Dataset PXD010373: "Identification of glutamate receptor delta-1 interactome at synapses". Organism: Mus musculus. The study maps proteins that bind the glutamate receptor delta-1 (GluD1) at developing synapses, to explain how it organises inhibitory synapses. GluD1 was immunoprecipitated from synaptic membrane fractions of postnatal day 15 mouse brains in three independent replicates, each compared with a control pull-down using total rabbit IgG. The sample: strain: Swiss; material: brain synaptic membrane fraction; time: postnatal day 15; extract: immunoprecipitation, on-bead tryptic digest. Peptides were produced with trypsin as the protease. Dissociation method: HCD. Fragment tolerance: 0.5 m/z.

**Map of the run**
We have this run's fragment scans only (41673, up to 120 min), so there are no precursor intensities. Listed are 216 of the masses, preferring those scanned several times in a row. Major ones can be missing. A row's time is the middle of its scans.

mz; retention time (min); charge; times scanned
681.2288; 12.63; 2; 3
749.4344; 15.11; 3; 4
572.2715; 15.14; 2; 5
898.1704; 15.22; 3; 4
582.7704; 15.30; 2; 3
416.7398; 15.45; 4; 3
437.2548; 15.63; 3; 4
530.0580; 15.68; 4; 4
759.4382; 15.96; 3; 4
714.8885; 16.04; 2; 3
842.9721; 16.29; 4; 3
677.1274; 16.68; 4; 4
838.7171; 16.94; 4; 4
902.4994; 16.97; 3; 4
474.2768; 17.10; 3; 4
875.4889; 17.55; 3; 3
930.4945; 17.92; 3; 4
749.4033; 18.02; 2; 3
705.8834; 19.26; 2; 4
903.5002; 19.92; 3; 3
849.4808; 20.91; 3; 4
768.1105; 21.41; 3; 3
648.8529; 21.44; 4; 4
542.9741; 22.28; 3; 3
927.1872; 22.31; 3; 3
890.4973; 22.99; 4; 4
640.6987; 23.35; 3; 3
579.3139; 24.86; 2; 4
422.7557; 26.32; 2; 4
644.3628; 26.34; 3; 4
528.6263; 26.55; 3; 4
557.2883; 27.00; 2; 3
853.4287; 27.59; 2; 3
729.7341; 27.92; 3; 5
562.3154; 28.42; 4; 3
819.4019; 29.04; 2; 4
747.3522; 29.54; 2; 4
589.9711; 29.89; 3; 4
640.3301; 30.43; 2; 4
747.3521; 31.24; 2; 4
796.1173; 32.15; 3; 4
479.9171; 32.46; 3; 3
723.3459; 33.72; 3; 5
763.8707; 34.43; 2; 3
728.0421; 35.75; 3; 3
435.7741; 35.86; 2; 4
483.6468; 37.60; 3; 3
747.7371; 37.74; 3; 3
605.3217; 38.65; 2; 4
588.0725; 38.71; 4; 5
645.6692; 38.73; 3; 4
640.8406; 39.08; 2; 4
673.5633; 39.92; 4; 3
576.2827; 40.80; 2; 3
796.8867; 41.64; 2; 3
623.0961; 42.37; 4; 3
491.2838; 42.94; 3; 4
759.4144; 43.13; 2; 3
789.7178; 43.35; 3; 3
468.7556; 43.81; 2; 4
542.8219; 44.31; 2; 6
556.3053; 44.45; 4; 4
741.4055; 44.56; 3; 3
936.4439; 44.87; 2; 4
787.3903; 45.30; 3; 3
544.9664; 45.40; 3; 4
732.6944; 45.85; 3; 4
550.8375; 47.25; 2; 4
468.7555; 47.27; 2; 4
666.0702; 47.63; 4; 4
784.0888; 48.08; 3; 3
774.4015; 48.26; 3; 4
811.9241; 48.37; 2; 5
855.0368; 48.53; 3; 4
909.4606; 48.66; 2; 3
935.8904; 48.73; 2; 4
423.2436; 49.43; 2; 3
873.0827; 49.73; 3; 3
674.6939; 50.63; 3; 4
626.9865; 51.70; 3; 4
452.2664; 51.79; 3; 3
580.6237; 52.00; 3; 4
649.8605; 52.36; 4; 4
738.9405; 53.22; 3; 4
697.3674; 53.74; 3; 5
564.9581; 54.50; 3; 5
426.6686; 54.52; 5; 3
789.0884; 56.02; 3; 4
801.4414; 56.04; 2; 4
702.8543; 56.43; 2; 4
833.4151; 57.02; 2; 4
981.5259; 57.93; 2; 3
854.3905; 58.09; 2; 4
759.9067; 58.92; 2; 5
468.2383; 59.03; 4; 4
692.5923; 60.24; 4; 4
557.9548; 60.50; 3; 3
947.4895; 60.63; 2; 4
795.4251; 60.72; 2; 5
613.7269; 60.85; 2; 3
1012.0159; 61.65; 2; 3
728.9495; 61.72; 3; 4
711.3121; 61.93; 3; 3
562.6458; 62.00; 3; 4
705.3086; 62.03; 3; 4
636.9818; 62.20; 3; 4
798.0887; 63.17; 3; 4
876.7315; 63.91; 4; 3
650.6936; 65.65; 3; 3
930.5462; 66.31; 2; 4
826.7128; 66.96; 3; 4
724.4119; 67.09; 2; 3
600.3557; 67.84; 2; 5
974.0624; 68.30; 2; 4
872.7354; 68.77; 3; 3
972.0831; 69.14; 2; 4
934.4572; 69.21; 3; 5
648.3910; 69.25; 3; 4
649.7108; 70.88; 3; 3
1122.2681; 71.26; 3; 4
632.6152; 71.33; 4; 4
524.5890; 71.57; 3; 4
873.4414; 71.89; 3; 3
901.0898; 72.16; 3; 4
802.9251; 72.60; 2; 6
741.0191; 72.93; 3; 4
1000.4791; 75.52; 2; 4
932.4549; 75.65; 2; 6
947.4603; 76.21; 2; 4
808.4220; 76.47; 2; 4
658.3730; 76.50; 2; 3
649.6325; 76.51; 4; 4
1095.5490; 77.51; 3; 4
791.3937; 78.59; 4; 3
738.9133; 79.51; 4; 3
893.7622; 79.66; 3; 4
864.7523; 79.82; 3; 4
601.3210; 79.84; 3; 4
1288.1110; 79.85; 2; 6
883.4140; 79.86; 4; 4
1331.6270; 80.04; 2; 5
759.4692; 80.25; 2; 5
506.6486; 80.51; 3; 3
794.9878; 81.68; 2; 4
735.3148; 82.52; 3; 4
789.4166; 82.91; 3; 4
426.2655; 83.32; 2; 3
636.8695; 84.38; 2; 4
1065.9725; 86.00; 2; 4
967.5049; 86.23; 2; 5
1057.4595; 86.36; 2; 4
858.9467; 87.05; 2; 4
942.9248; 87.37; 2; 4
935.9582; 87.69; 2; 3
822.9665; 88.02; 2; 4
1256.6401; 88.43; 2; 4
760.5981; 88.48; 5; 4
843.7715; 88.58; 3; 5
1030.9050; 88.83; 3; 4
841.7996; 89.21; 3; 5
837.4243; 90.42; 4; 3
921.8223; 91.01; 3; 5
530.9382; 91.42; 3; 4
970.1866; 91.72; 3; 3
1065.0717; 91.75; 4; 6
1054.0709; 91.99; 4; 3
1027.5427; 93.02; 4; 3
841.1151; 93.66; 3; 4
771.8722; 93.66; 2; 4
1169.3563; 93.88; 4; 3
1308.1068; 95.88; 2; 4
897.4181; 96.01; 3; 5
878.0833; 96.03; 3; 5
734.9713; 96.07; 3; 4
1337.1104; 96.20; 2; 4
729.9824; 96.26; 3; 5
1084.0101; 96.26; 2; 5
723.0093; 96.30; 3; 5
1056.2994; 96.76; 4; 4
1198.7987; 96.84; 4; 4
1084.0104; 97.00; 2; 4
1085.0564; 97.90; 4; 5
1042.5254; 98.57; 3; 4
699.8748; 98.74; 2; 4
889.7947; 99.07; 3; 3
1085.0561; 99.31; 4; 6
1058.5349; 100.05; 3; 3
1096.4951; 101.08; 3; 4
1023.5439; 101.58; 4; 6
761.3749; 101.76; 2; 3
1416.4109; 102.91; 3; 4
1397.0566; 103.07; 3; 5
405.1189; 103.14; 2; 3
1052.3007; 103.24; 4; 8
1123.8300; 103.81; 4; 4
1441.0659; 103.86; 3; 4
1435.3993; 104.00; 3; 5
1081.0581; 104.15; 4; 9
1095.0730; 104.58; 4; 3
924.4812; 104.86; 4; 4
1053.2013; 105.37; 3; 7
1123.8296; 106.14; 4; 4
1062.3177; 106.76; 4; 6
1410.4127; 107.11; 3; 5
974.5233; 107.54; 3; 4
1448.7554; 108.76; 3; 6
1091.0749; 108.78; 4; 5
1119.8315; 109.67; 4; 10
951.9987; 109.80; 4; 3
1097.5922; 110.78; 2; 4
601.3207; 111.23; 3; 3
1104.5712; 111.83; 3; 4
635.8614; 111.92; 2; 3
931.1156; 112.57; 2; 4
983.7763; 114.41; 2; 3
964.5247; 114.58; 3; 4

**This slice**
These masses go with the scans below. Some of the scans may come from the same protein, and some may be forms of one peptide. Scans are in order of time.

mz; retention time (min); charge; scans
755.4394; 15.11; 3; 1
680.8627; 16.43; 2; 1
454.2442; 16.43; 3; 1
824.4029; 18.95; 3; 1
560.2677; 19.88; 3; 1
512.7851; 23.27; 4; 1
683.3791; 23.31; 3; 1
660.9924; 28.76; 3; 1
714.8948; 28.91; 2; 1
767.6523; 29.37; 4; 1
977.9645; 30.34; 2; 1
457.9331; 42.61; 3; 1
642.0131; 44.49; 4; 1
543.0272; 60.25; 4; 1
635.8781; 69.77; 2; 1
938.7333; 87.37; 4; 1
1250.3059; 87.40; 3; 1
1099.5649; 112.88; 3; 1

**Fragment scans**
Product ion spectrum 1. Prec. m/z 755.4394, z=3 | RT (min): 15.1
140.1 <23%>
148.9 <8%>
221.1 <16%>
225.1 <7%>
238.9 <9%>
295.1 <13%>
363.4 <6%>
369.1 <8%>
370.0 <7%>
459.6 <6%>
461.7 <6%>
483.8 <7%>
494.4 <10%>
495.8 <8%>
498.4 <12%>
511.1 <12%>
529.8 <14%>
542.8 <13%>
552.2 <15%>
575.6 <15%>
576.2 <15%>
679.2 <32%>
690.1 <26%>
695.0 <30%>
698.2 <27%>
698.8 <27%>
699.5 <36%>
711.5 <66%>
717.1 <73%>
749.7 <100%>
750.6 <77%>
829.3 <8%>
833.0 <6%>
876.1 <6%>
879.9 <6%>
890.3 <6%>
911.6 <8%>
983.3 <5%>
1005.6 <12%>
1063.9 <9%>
What each peak is: -
Leading candidate: unidentified

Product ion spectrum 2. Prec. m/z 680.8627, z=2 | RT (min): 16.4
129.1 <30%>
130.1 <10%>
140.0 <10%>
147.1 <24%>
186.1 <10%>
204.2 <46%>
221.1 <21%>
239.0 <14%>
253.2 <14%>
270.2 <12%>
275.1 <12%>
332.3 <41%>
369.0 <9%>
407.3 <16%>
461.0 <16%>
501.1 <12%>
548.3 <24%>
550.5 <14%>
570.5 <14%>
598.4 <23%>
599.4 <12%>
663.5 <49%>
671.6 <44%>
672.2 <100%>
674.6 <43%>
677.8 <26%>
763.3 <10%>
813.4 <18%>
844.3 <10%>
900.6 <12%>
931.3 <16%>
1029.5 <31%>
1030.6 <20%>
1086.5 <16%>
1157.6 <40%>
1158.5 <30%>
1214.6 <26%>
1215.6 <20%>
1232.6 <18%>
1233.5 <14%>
What each peak is: 147.1 is y1 +K, 204.2 is y2 +G, 275.1 is y3 +A, 332.3 is y4 +G, 548.3 is y6 +SE, 763.3 is y8 +SQ, 270.2 is b2 +LR, 598.4 is b5 +QSL, 813.4 is b7 +SQ, 407.3 is b7(2+), 900.6 is b8 +S, 1029.5 is b9 +E, 1086.5 is b10 +G, 1157.6 is b11 +A, 1214.6 is b12 +G, 129.1 is y1-H2O, 186.1 is y2-H2O, 253.2 is b2-NH3, 672.2 is precursor-H2O(2+), 599.4 is b5+i, 1030.6 is b9+i, 1158.5 is b11+i, 1215.6 is b12+i
Leading candidate: LRQSLSQSEGAGK (confidence 0.99)
From: Oxysterol-binding protein (Osbpl6, Q5DTM2)

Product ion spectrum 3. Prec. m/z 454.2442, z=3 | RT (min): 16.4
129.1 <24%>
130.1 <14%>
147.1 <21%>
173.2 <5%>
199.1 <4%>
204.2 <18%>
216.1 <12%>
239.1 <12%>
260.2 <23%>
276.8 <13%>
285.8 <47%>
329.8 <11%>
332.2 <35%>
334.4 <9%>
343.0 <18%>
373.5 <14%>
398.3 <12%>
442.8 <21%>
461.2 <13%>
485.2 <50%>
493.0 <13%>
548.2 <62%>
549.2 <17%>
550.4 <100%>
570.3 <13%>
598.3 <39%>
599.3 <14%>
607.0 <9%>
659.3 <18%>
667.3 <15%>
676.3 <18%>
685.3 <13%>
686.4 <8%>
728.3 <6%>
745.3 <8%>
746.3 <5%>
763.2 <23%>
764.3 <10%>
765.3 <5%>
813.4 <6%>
Same neutral mass as scan 2, at another charge and at about the same time. The peaks in common include that scan's b5, b7, y1, y2, y4, y6 and y8.
What each peak is: 147.1 is y1 +K, 204.2 is y2 +G, 332.2 is y4 +GA, 461.2 is y5 +E, 548.2 is y6 +S, 676.3 is y7 +Q, 763.2 is y8 +S, 485.2 is b4, 598.3 is b5 +L, 685.3 is b6 +S, 813.4 is b7 +Q, 129.1 is y1-H2O, 659.3 is y7-NH3, 745.3 is y8-H2O, 667.3 is b6-H2O, 334.4 is b6-H2O(2+), 398.3 is b3 or b7-H2O(2+), 570.3 is a5 or b11-H2O(2+), 549.2 is y6+i, 599.3 is b5+i, 686.4 is b6+i, 764.3 is y8+i
Leading candidate: LRQSLSQSEGAGK (confidence 0.99)
From: Oxysterol-binding protein (Osbpl6, Q5DTM2)

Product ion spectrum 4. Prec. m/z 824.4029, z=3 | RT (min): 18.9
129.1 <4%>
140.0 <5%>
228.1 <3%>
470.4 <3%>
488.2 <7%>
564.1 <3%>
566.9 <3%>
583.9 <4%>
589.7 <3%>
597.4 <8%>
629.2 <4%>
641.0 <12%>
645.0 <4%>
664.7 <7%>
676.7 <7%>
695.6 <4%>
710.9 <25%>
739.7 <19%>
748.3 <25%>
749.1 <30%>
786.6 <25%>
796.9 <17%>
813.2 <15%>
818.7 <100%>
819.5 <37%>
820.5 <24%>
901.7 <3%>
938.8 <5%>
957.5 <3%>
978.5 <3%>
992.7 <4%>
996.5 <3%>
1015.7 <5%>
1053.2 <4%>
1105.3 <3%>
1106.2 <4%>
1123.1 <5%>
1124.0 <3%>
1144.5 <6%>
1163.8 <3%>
What each peak is: 488.2 is y4, 1015.7 is y9, 1144.5 is y10 +E, 629.2 is y11(2+) +I, 228.1 is b2 +QV, 664.7 is b11(2+), 992.7 is b17(2+), 129.1 is y1-H2O, 748.3 is y13-H2O(2+), 749.1 is y19(3+) or y13-NH3(2+), 818.7 is precursor-H2O(3+)
Leading candidate: QVEKNDEDQKIEQDGVKPEDK (confidence 0.75) or another sequence or form (confidence 0.25)
From: Neuromodulin (Gap43, P06837), if the peptide is right

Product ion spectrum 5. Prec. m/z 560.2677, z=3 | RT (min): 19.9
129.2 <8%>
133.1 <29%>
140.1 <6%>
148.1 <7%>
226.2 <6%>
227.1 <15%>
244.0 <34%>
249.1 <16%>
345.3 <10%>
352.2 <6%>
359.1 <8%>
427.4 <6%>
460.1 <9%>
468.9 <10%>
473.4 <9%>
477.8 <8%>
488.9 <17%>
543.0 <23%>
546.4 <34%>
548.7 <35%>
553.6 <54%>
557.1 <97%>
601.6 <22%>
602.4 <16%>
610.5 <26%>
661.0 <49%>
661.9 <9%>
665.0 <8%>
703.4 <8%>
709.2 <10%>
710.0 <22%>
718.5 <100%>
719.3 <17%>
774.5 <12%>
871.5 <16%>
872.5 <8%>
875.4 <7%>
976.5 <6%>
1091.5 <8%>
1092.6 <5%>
What each peak is: 345.3 is y3 +GLR, 473.4 is y4 +K, 602.4 is y5 +E, 774.5 is y7 +AT, 875.4 is y8 +T, 1091.5 is y10 +DT, 546.4 is y10(2+), 610.5 is y11(2+) +Q, 661.0 is y12(2+) +T, 718.5 is y13(2+) +D, 244.0 is b2 +DQ, 359.1 is b3 +D, 460.1 is b4 +T, 601.6 is y11-H2O(2+), 226.2 is b2-H2O, 227.1 is b2-NH3, 488.9 is y9(2+) or b9(2+), 703.4 is y6 or b6, 1092.6 is y10+i
Leading candidate: DQDTQDTTATEKGLR (confidence 0.99)
From: Neurocan core protein (Ncan, P55066)

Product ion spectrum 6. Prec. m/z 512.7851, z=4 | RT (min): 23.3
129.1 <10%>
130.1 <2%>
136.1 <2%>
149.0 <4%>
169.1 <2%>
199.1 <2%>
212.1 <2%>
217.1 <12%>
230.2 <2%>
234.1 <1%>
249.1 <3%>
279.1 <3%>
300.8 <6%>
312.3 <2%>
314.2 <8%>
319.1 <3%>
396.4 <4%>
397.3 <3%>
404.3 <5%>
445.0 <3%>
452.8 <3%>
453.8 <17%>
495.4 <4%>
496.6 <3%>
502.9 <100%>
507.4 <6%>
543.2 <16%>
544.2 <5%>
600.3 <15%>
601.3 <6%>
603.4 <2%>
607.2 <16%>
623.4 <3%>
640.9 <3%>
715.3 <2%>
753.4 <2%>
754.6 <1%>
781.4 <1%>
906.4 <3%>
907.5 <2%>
What each peak is: 404.3 is y4, 600.3 is y6 +PV, 300.8 is y6(2+), 715.3 is y7 +D, 502.9 is y14(3+), 607.2 is y17(3+) +PTD, 640.9 is y18(3+) +T, 543.2 is b5, 544.2 is b5+i, 601.3 is y6+i
Leading candidate: KTPTDPRLQKPADPVAASR (confidence 0.90)
From: Zinc finger CCCH domain-containing protein 4 (Zc3h4, Q6ZPZ3)

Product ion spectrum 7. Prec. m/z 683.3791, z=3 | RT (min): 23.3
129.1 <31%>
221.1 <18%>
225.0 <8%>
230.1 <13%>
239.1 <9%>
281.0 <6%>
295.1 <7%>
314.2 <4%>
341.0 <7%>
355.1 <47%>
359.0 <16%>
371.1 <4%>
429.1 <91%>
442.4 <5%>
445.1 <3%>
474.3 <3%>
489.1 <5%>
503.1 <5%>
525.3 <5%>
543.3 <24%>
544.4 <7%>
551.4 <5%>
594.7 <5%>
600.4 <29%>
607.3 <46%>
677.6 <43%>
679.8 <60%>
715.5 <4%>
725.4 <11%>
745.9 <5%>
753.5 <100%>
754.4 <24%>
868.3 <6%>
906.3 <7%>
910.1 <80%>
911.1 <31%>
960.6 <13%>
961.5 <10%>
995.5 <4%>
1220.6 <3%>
Same neutral mass as scan 6, at another charge and at about the same time. The peaks in common include scan 6's b5, y6, y7 and y17(3+).
What each peak is: 600.4 is y6, 715.5 is y7 +D, 442.4 is y9(2+) +PA, 753.5 is y14(2+), 910.1 is y17(2+) +PTD, 607.3 is y17(3+), 960.6 is y18(2+) +T, 230.1 is b2 +KT, 543.3 is b5 +PTD, 525.3 is b5-H2O, 677.6 is precursor-H2O(3+), 544.4 is b5+i
Leading candidate: KTPTDPRLQKPADPVAASR (confidence 0.90)
From: Zinc finger CCCH domain-containing protein 4 (Zc3h4, Q6ZPZ3)

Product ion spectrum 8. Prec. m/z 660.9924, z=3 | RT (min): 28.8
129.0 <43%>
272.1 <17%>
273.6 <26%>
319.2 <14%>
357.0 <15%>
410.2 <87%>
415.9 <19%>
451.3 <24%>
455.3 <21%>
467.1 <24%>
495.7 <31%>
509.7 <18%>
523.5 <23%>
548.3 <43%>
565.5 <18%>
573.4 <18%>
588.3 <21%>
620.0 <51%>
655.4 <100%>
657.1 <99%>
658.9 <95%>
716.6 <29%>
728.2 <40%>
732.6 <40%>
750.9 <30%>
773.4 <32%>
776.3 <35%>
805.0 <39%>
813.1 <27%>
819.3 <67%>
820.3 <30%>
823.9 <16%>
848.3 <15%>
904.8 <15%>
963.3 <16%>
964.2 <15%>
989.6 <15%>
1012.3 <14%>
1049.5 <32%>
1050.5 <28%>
What each peak is: 273.6 is y5(2+), 732.6 is y7 +AD, 819.3 is y8 +S, 410.2 is y8(2+), 467.1 is y9(2+) +L, 989.6 is y10 +G, 848.3 is y16(2+), 776.3 is b6, 1049.5 is b9 +SEG, 129.0 is a1 or y1-H2O, 495.7 is y10(2+) or y14(3+), 820.3 is y8+i
Leading candidate: REVLYDSEGLSADERGGK (confidence 0.90)
From: Splicing factor, arginine/serine-rich 19 (Scaf1, Q5U4C3)

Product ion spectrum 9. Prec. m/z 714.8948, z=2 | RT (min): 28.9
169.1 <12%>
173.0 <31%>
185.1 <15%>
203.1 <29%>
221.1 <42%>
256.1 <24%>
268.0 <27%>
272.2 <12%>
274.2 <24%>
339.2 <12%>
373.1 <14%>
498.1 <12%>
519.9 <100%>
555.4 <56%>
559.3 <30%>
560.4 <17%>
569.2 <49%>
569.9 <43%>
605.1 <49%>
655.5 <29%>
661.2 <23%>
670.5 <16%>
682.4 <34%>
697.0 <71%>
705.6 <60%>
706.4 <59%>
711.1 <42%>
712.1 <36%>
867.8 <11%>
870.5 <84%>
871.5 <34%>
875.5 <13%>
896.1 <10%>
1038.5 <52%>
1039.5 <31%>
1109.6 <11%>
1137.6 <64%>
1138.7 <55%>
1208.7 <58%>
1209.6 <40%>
What each peak is: 221.1 is y2 +TT, 559.3 is y6, 870.5 is b8, 1038.5 is b10 +PA, 519.9 is b10(2+), 1137.6 is b11 +V, 1208.7 is b12 +A, 605.1 is b12(2+), 655.5 is b13(2+) +T, 203.1 is y2-H2O, 274.2 is y3-H2O, 373.1 is y4-H2O, 169.1 is b2-H2O, 268.0 is b3-H2O, 1109.6 is a11, 705.6 is precursor-H2O(2+), 871.5 is b8+i, 1039.5 is b10+i, 1138.7 is b11+i, 1209.6 is b12+i
Leading candidate: VSVQRTQAPAVATT (confidence 0.85) or another sequence or form (confidence 0.15)
From: Small ribosomal subunit protein uS5 (Rps2, P25444)

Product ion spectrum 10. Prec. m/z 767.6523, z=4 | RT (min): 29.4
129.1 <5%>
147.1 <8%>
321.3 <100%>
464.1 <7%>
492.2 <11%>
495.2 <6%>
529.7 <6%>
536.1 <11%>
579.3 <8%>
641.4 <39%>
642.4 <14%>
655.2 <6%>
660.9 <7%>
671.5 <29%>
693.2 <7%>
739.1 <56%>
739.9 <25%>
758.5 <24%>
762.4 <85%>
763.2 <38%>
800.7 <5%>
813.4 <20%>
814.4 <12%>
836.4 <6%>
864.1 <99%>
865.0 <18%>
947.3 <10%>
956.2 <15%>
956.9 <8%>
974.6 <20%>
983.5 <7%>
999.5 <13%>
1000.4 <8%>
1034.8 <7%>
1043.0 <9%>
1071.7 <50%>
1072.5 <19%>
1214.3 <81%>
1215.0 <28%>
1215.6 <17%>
What each peak is: 147.1 is y1 +K, 641.4 is y5, 321.3 is y5(2+), 813.4 is y7 +GD, 464.1 is y8(2+) +L, 983.5 is y9 +G, 492.2 is y9(2+), 536.1 is y10(2+) +S, 579.3 is y11(2+) +S, 671.5 is y13(2+) +PS, 956.9 is y19(2+), 529.7 is b9(2+), 864.1 is b16(2+), 956.2 is b18(2+) +PS, 999.5 is b19(2+) +S, 1043.0 is b20(2+) +S, 1071.7 is b21(2+) +G, 1214.3 is b24(2+) +LGD, 974.6 is b28(3+), 129.1 is y1-H2O, 762.4 is b14-H2O(2+) or b14-NH3(2+), 814.4 is y7+i
Leading candidate: TLRQQTSSRPQASVGEPSSSGLGDPRLQK (confidence 0.90)
From: Zinc finger CCCH domain-containing protein 4 (Zc3h4, Q6ZPZ3)

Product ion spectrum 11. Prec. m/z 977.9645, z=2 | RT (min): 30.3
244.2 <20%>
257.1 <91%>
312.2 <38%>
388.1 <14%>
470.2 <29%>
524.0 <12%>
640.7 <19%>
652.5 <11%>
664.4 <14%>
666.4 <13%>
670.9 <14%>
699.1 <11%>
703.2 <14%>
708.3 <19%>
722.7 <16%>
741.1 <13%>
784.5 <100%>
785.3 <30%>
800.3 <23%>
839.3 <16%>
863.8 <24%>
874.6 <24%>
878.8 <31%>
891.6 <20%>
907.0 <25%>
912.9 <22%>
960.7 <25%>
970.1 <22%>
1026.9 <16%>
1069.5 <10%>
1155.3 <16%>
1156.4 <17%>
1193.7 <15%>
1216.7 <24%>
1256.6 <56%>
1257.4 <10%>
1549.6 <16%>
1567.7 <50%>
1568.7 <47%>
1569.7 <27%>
What each peak is: 244.2 is y2 +PK, 470.2 is y4 +PE, 664.4 is y6 +GH, 1256.6 is y12, 1567.7 is y15 +PTL, 784.5 is y15(2+), 878.8 is y17(2+) +GM, 257.1 is b3 +AQG, 388.1 is b4 +M, 800.3 is b8, 1257.4 is y12+i, 1568.7 is y15+i
Leading candidate: AQGMPTLTSTSSEGHPEPK (confidence 0.90)
From: Neurocan core protein (Ncan, P55066)

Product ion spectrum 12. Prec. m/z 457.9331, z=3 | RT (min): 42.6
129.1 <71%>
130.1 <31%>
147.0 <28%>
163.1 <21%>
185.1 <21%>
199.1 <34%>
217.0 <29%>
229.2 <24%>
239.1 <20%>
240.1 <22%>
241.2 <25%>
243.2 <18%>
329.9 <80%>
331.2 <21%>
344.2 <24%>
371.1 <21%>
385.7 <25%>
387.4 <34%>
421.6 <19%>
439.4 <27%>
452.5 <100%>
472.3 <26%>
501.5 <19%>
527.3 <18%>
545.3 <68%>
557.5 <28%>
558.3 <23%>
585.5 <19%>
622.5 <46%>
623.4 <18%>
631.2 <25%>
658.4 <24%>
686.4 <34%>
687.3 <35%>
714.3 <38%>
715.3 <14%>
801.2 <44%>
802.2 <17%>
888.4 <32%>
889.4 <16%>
What each peak is: 147.0 is y1 +K, 545.3 is y4 +ERL, 658.4 is y5 +I, 329.9 is y5(2+), 387.4 is y6(2+) +D, 888.4 is y7 +D, 501.5 is y8(2+) +I, 622.5 is y10(2+) +EL, 371.1 is b3 +KEL, 714.3 is b6 +IDD, 129.1 is y1-H2O, 527.3 is y4-H2O, 240.1 is b2-H2O, 241.2 is b2-NH3, 715.3 is b6+i, 889.4 is y7+i
Leading candidate: KELIDDIERLK (confidence 0.99)
From: Cytohesin-3 (Cyth3, O08967)

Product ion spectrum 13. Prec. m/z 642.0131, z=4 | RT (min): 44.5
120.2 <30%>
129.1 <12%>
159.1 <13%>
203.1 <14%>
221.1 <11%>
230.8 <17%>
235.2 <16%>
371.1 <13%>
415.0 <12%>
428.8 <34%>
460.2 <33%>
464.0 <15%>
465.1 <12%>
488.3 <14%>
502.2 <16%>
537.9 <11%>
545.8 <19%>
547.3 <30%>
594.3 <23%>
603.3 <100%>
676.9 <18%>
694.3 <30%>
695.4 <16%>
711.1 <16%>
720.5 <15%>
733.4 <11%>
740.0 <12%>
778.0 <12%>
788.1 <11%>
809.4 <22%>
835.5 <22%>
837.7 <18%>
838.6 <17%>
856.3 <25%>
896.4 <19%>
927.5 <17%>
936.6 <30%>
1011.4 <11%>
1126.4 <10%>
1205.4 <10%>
What each peak is: 460.2 is y4, 230.8 is y4(2+), 547.3 is y5 +S, 694.3 is y6 +F, 809.4 is y7 +D, 896.4 is y8 +S, 1011.4 is y9 +D, 1126.4 is y10 +D, 371.1 is b7(2+), 856.3 is b8 +D, 428.8 is b8(2+), 502.2 is b9(2+) +F, 545.8 is b10(2+) +S, 1205.4 is b11 +D, 603.3 is b11(2+), 676.9 is b12(2+) +F, 720.5 is b13(2+) +S, 778.0 is b14(2+) +D, 835.5 is b15(2+) +D, 936.6 is b17(2+) +SD, 594.3 is b11-H2O(2+), 927.5 is b17-H2O(2+), 129.1 is a1 or y1-H2O, 120.2 is immonium F, 695.4 is y6+i
Leading candidate: RHASSSDDFSDFSDDSDFSPSEK (confidence 0.99)
From: Zinc finger CCCH domain-containing protein 4 (Zc3h4, Q6ZPZ3)

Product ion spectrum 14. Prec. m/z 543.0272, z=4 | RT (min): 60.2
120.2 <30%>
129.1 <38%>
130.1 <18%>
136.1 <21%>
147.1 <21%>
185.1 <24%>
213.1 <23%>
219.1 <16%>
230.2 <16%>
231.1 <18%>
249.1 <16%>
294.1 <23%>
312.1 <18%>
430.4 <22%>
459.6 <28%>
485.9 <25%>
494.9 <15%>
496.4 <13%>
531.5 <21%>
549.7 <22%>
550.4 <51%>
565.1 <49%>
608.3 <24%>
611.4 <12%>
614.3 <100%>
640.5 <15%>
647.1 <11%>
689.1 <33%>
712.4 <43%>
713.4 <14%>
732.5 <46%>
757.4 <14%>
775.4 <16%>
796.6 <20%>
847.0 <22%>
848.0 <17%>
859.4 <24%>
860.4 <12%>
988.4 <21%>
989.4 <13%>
What each peak is: 147.1 is y1 +K, 496.4 is y4 +HLV, 611.4 is y5 +D, 712.4 is y6 +T, 859.4 is y7 +F, 430.4 is y7(2+), 988.4 is y8 +E, 494.9 is y8(2+), 640.5 is y10(2+) +YQ, 689.1 is y11(2+) +P, 459.6 is y11(3+), 732.5 is y12(2+) +S, 796.6 is y13(2+) +K, 531.5 is y13(3+), 847.0 is y14(2+) +T, 565.1 is y14(3+), 614.3 is y15(3+) +F, 231.1 is b2 +ET, 129.1 is y1-H2O, 213.1 is b2-H2O, 312.1 is b3-H2O, 775.4 is b7-H2O, 647.1 is y16(3+) or b11-H2O(2+), 120.2 is immonium F, 136.1 is immonium Y, 713.4 is y6+i, 860.4 is y7+i, 989.4 is y8+i
Leading candidate: ETVFTKSPYQEFTDHLVK (confidence 0.99)
From: Small ribosomal subunit protein uS5 (Rps2, P25444)

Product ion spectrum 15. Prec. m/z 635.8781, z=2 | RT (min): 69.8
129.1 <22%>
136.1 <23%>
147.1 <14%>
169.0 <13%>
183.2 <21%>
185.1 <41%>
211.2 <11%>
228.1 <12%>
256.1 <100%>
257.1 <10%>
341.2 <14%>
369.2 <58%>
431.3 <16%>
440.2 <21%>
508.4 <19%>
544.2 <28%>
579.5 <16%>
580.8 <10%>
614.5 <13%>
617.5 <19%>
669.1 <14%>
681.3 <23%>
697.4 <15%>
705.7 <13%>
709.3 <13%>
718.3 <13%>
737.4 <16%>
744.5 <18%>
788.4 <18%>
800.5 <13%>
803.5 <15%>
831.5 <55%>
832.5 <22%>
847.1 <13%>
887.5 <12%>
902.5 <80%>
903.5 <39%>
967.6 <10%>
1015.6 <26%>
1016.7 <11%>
What each peak is: 147.1 is y1 +K, 431.3 is y3 +RQ, 744.5 is y6 +SLI, 831.5 is y7 +S, 902.5 is y8 +A, 1015.6 is y9 +I, 508.4 is y9(2+), 579.5 is y11(2+) +AA, 185.1 is b2 +[+42.0106]-AA, 256.1 is b3 +A, 369.2 is b4 +I, 440.2 is b5 +A, 129.1 is y1-H2O, 709.3 is b8-H2O, 228.1 is a3, 341.2 is a4, 544.2 is y4 or y10(2+), 832.5 is y7+i, 903.5 is y8+i, 1016.7 is y9+i
Leading candidate: [+42.0106]-AAAIASSLIRQK (confidence 0.99)
From: Fibroblast growth factor 13 (Fgf13, P70377) (or a close relative)

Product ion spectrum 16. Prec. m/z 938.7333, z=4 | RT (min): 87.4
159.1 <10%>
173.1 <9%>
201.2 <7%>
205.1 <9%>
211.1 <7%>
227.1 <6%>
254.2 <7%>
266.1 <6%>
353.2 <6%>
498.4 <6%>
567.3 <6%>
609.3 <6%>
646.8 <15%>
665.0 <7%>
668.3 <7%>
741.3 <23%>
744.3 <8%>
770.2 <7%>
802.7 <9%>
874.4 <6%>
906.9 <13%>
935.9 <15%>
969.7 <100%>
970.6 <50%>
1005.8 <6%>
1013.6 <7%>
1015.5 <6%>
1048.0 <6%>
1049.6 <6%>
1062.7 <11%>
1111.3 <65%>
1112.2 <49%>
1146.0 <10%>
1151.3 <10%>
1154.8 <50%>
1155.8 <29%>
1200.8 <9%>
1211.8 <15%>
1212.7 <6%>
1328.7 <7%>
What each peak is: 668.3 is y14(2+), 969.7 is y20(2+), 646.8 is y20(3+), 1062.7 is y22(2+) +SV, 1111.3 is y23(2+) +P, 741.3 is y23(3+), 1154.8 is y24(2+) +S, 770.2 is y24(3+), 935.9 is y29(3+), 1151.3 is y34(3+), 201.2 is b2 +SL, 1328.7 is b12, 665.0 is b12(2+), 609.3 is b6-H2O, 1013.6 is b9-H2O, 173.1 is a2, 906.9 is y28(3+) or b17(2+), 159.1 is immonium W
Leading candidate: SLPESLMWSPSLISPSVPSTESTPSPKPGAAEAPSVK as its M+3 isotope (confidence 0.90)
From: Neurocan core protein (Ncan, P55066)

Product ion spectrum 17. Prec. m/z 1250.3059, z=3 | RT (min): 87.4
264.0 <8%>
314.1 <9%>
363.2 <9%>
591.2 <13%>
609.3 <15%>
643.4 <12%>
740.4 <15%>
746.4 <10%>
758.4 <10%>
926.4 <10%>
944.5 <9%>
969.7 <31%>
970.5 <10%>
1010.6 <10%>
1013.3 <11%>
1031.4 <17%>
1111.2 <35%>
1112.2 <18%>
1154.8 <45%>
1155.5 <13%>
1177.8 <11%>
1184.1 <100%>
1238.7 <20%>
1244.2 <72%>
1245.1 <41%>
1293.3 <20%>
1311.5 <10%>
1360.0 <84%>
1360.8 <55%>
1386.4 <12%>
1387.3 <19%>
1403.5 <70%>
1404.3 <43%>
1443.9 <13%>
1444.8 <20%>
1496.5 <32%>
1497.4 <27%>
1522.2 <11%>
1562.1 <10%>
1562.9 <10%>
What each peak is: 1238.7 is y13, 969.7 is y20(2+), 1111.2 is y23(2+) +PSV, 1154.8 is y24(2+) +S, 1311.5 is y27(2+) +SLI, 1360.0 is y28(2+) +P, 1403.5 is y29(2+) +S, 1496.5 is y30(2+) +W, 1562.1 is y31(2+) +M, 314.1 is b6(2+), 758.4 is b7 +M, 944.5 is b8 +W, 1031.4 is b9 +S, 609.3 is b6-H2O, 740.4 is b7-H2O, 926.4 is y10 or b8-H2O, 1244.2 is precursor-H2O(3+)
Leading candidate: SLPESLMWSPSLISPSVPSTESTPSPKPGAAEAPSVK (confidence 0.90)
From: Neurocan core protein (Ncan, P55066)

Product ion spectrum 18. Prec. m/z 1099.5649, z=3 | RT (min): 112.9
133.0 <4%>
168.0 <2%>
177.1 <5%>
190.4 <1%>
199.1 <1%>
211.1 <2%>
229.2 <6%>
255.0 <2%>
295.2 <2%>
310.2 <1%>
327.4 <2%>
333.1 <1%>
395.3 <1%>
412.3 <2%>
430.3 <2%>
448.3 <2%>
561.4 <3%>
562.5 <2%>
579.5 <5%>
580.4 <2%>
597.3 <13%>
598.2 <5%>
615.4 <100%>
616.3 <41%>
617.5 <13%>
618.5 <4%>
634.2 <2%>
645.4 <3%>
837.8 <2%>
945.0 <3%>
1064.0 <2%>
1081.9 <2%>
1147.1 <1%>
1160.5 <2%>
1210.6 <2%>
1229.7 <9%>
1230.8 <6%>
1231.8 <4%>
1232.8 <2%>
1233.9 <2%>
What each peak is: -
Leading candidate: no peptide assigned

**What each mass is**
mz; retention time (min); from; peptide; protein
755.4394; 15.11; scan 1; unlabelled; -
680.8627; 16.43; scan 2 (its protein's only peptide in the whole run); LRQSLSQSEGAGK; Osbpl6 (rests on one peptide)
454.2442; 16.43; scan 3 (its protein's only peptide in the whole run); LRQSLSQSEGAGK; Osbpl6 (rests on one peptide)
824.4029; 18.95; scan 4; QVEKNDEDQKIEQDGVKPEDK (uncertain); Gap43, if the peptide is right
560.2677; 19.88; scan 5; DQDTQDTTATEKGLR; Ncan
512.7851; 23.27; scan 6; KTPTDPRLQKPADPVAASR; Zc3h4
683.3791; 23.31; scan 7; KTPTDPRLQKPADPVAASR; Zc3h4
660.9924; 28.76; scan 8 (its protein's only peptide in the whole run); REVLYDSEGLSADERGGK; Scaf1 (rests on one peptide)
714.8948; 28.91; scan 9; VSVQRTQAPAVATT; Rps2
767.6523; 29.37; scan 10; TLRQQTSSRPQASVGEPSSSGLGDPRLQK; Zc3h4
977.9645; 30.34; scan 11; AQGMPTLTSTSSEGHPEPK; Ncan
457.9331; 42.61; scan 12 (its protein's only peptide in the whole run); KELIDDIERLK; Cyth3 (rests on one peptide)
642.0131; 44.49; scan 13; RHASSSDDFSDFSDDSDFSPSEK; Zc3h4
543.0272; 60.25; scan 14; ETVFTKSPYQEFTDHLVK; Rps2
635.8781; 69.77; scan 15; [+42.0106]-AAAIASSLIRQK; Fgf13 (or a close relative)
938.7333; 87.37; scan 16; SLPESLMWSPSLISPSVPSTESTPSPKPGAAEAPSVK as its M+3 isotope; Ncan
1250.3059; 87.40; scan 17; SLPESLMWSPSLISPSVPSTESTPSPKPGAAEAPSVK; Ncan
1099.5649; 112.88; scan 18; unlabelled; -

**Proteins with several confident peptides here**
- Scans 5, 11, 16 and 17: 3 peptides of Neurocan core protein (Ncan, P55066). These scans cover residues 23-37, 562-598 and 859-877 of its 1268 residues.
- Scans 6, 7, 10 and 13: 3 peptides of Zinc finger CCCH domain-containing protein 4 (Zc3h4, Q6ZPZ3). These scans cover residues 128-150, 832-860 and 1076-1094 of its 1304 residues.
- Scans 9 and 14: 2 peptides of Small ribosomal subunit protein uS5 (Rps2, P25444). These scans cover residues 258-275 and 280-293 of its 293 residues.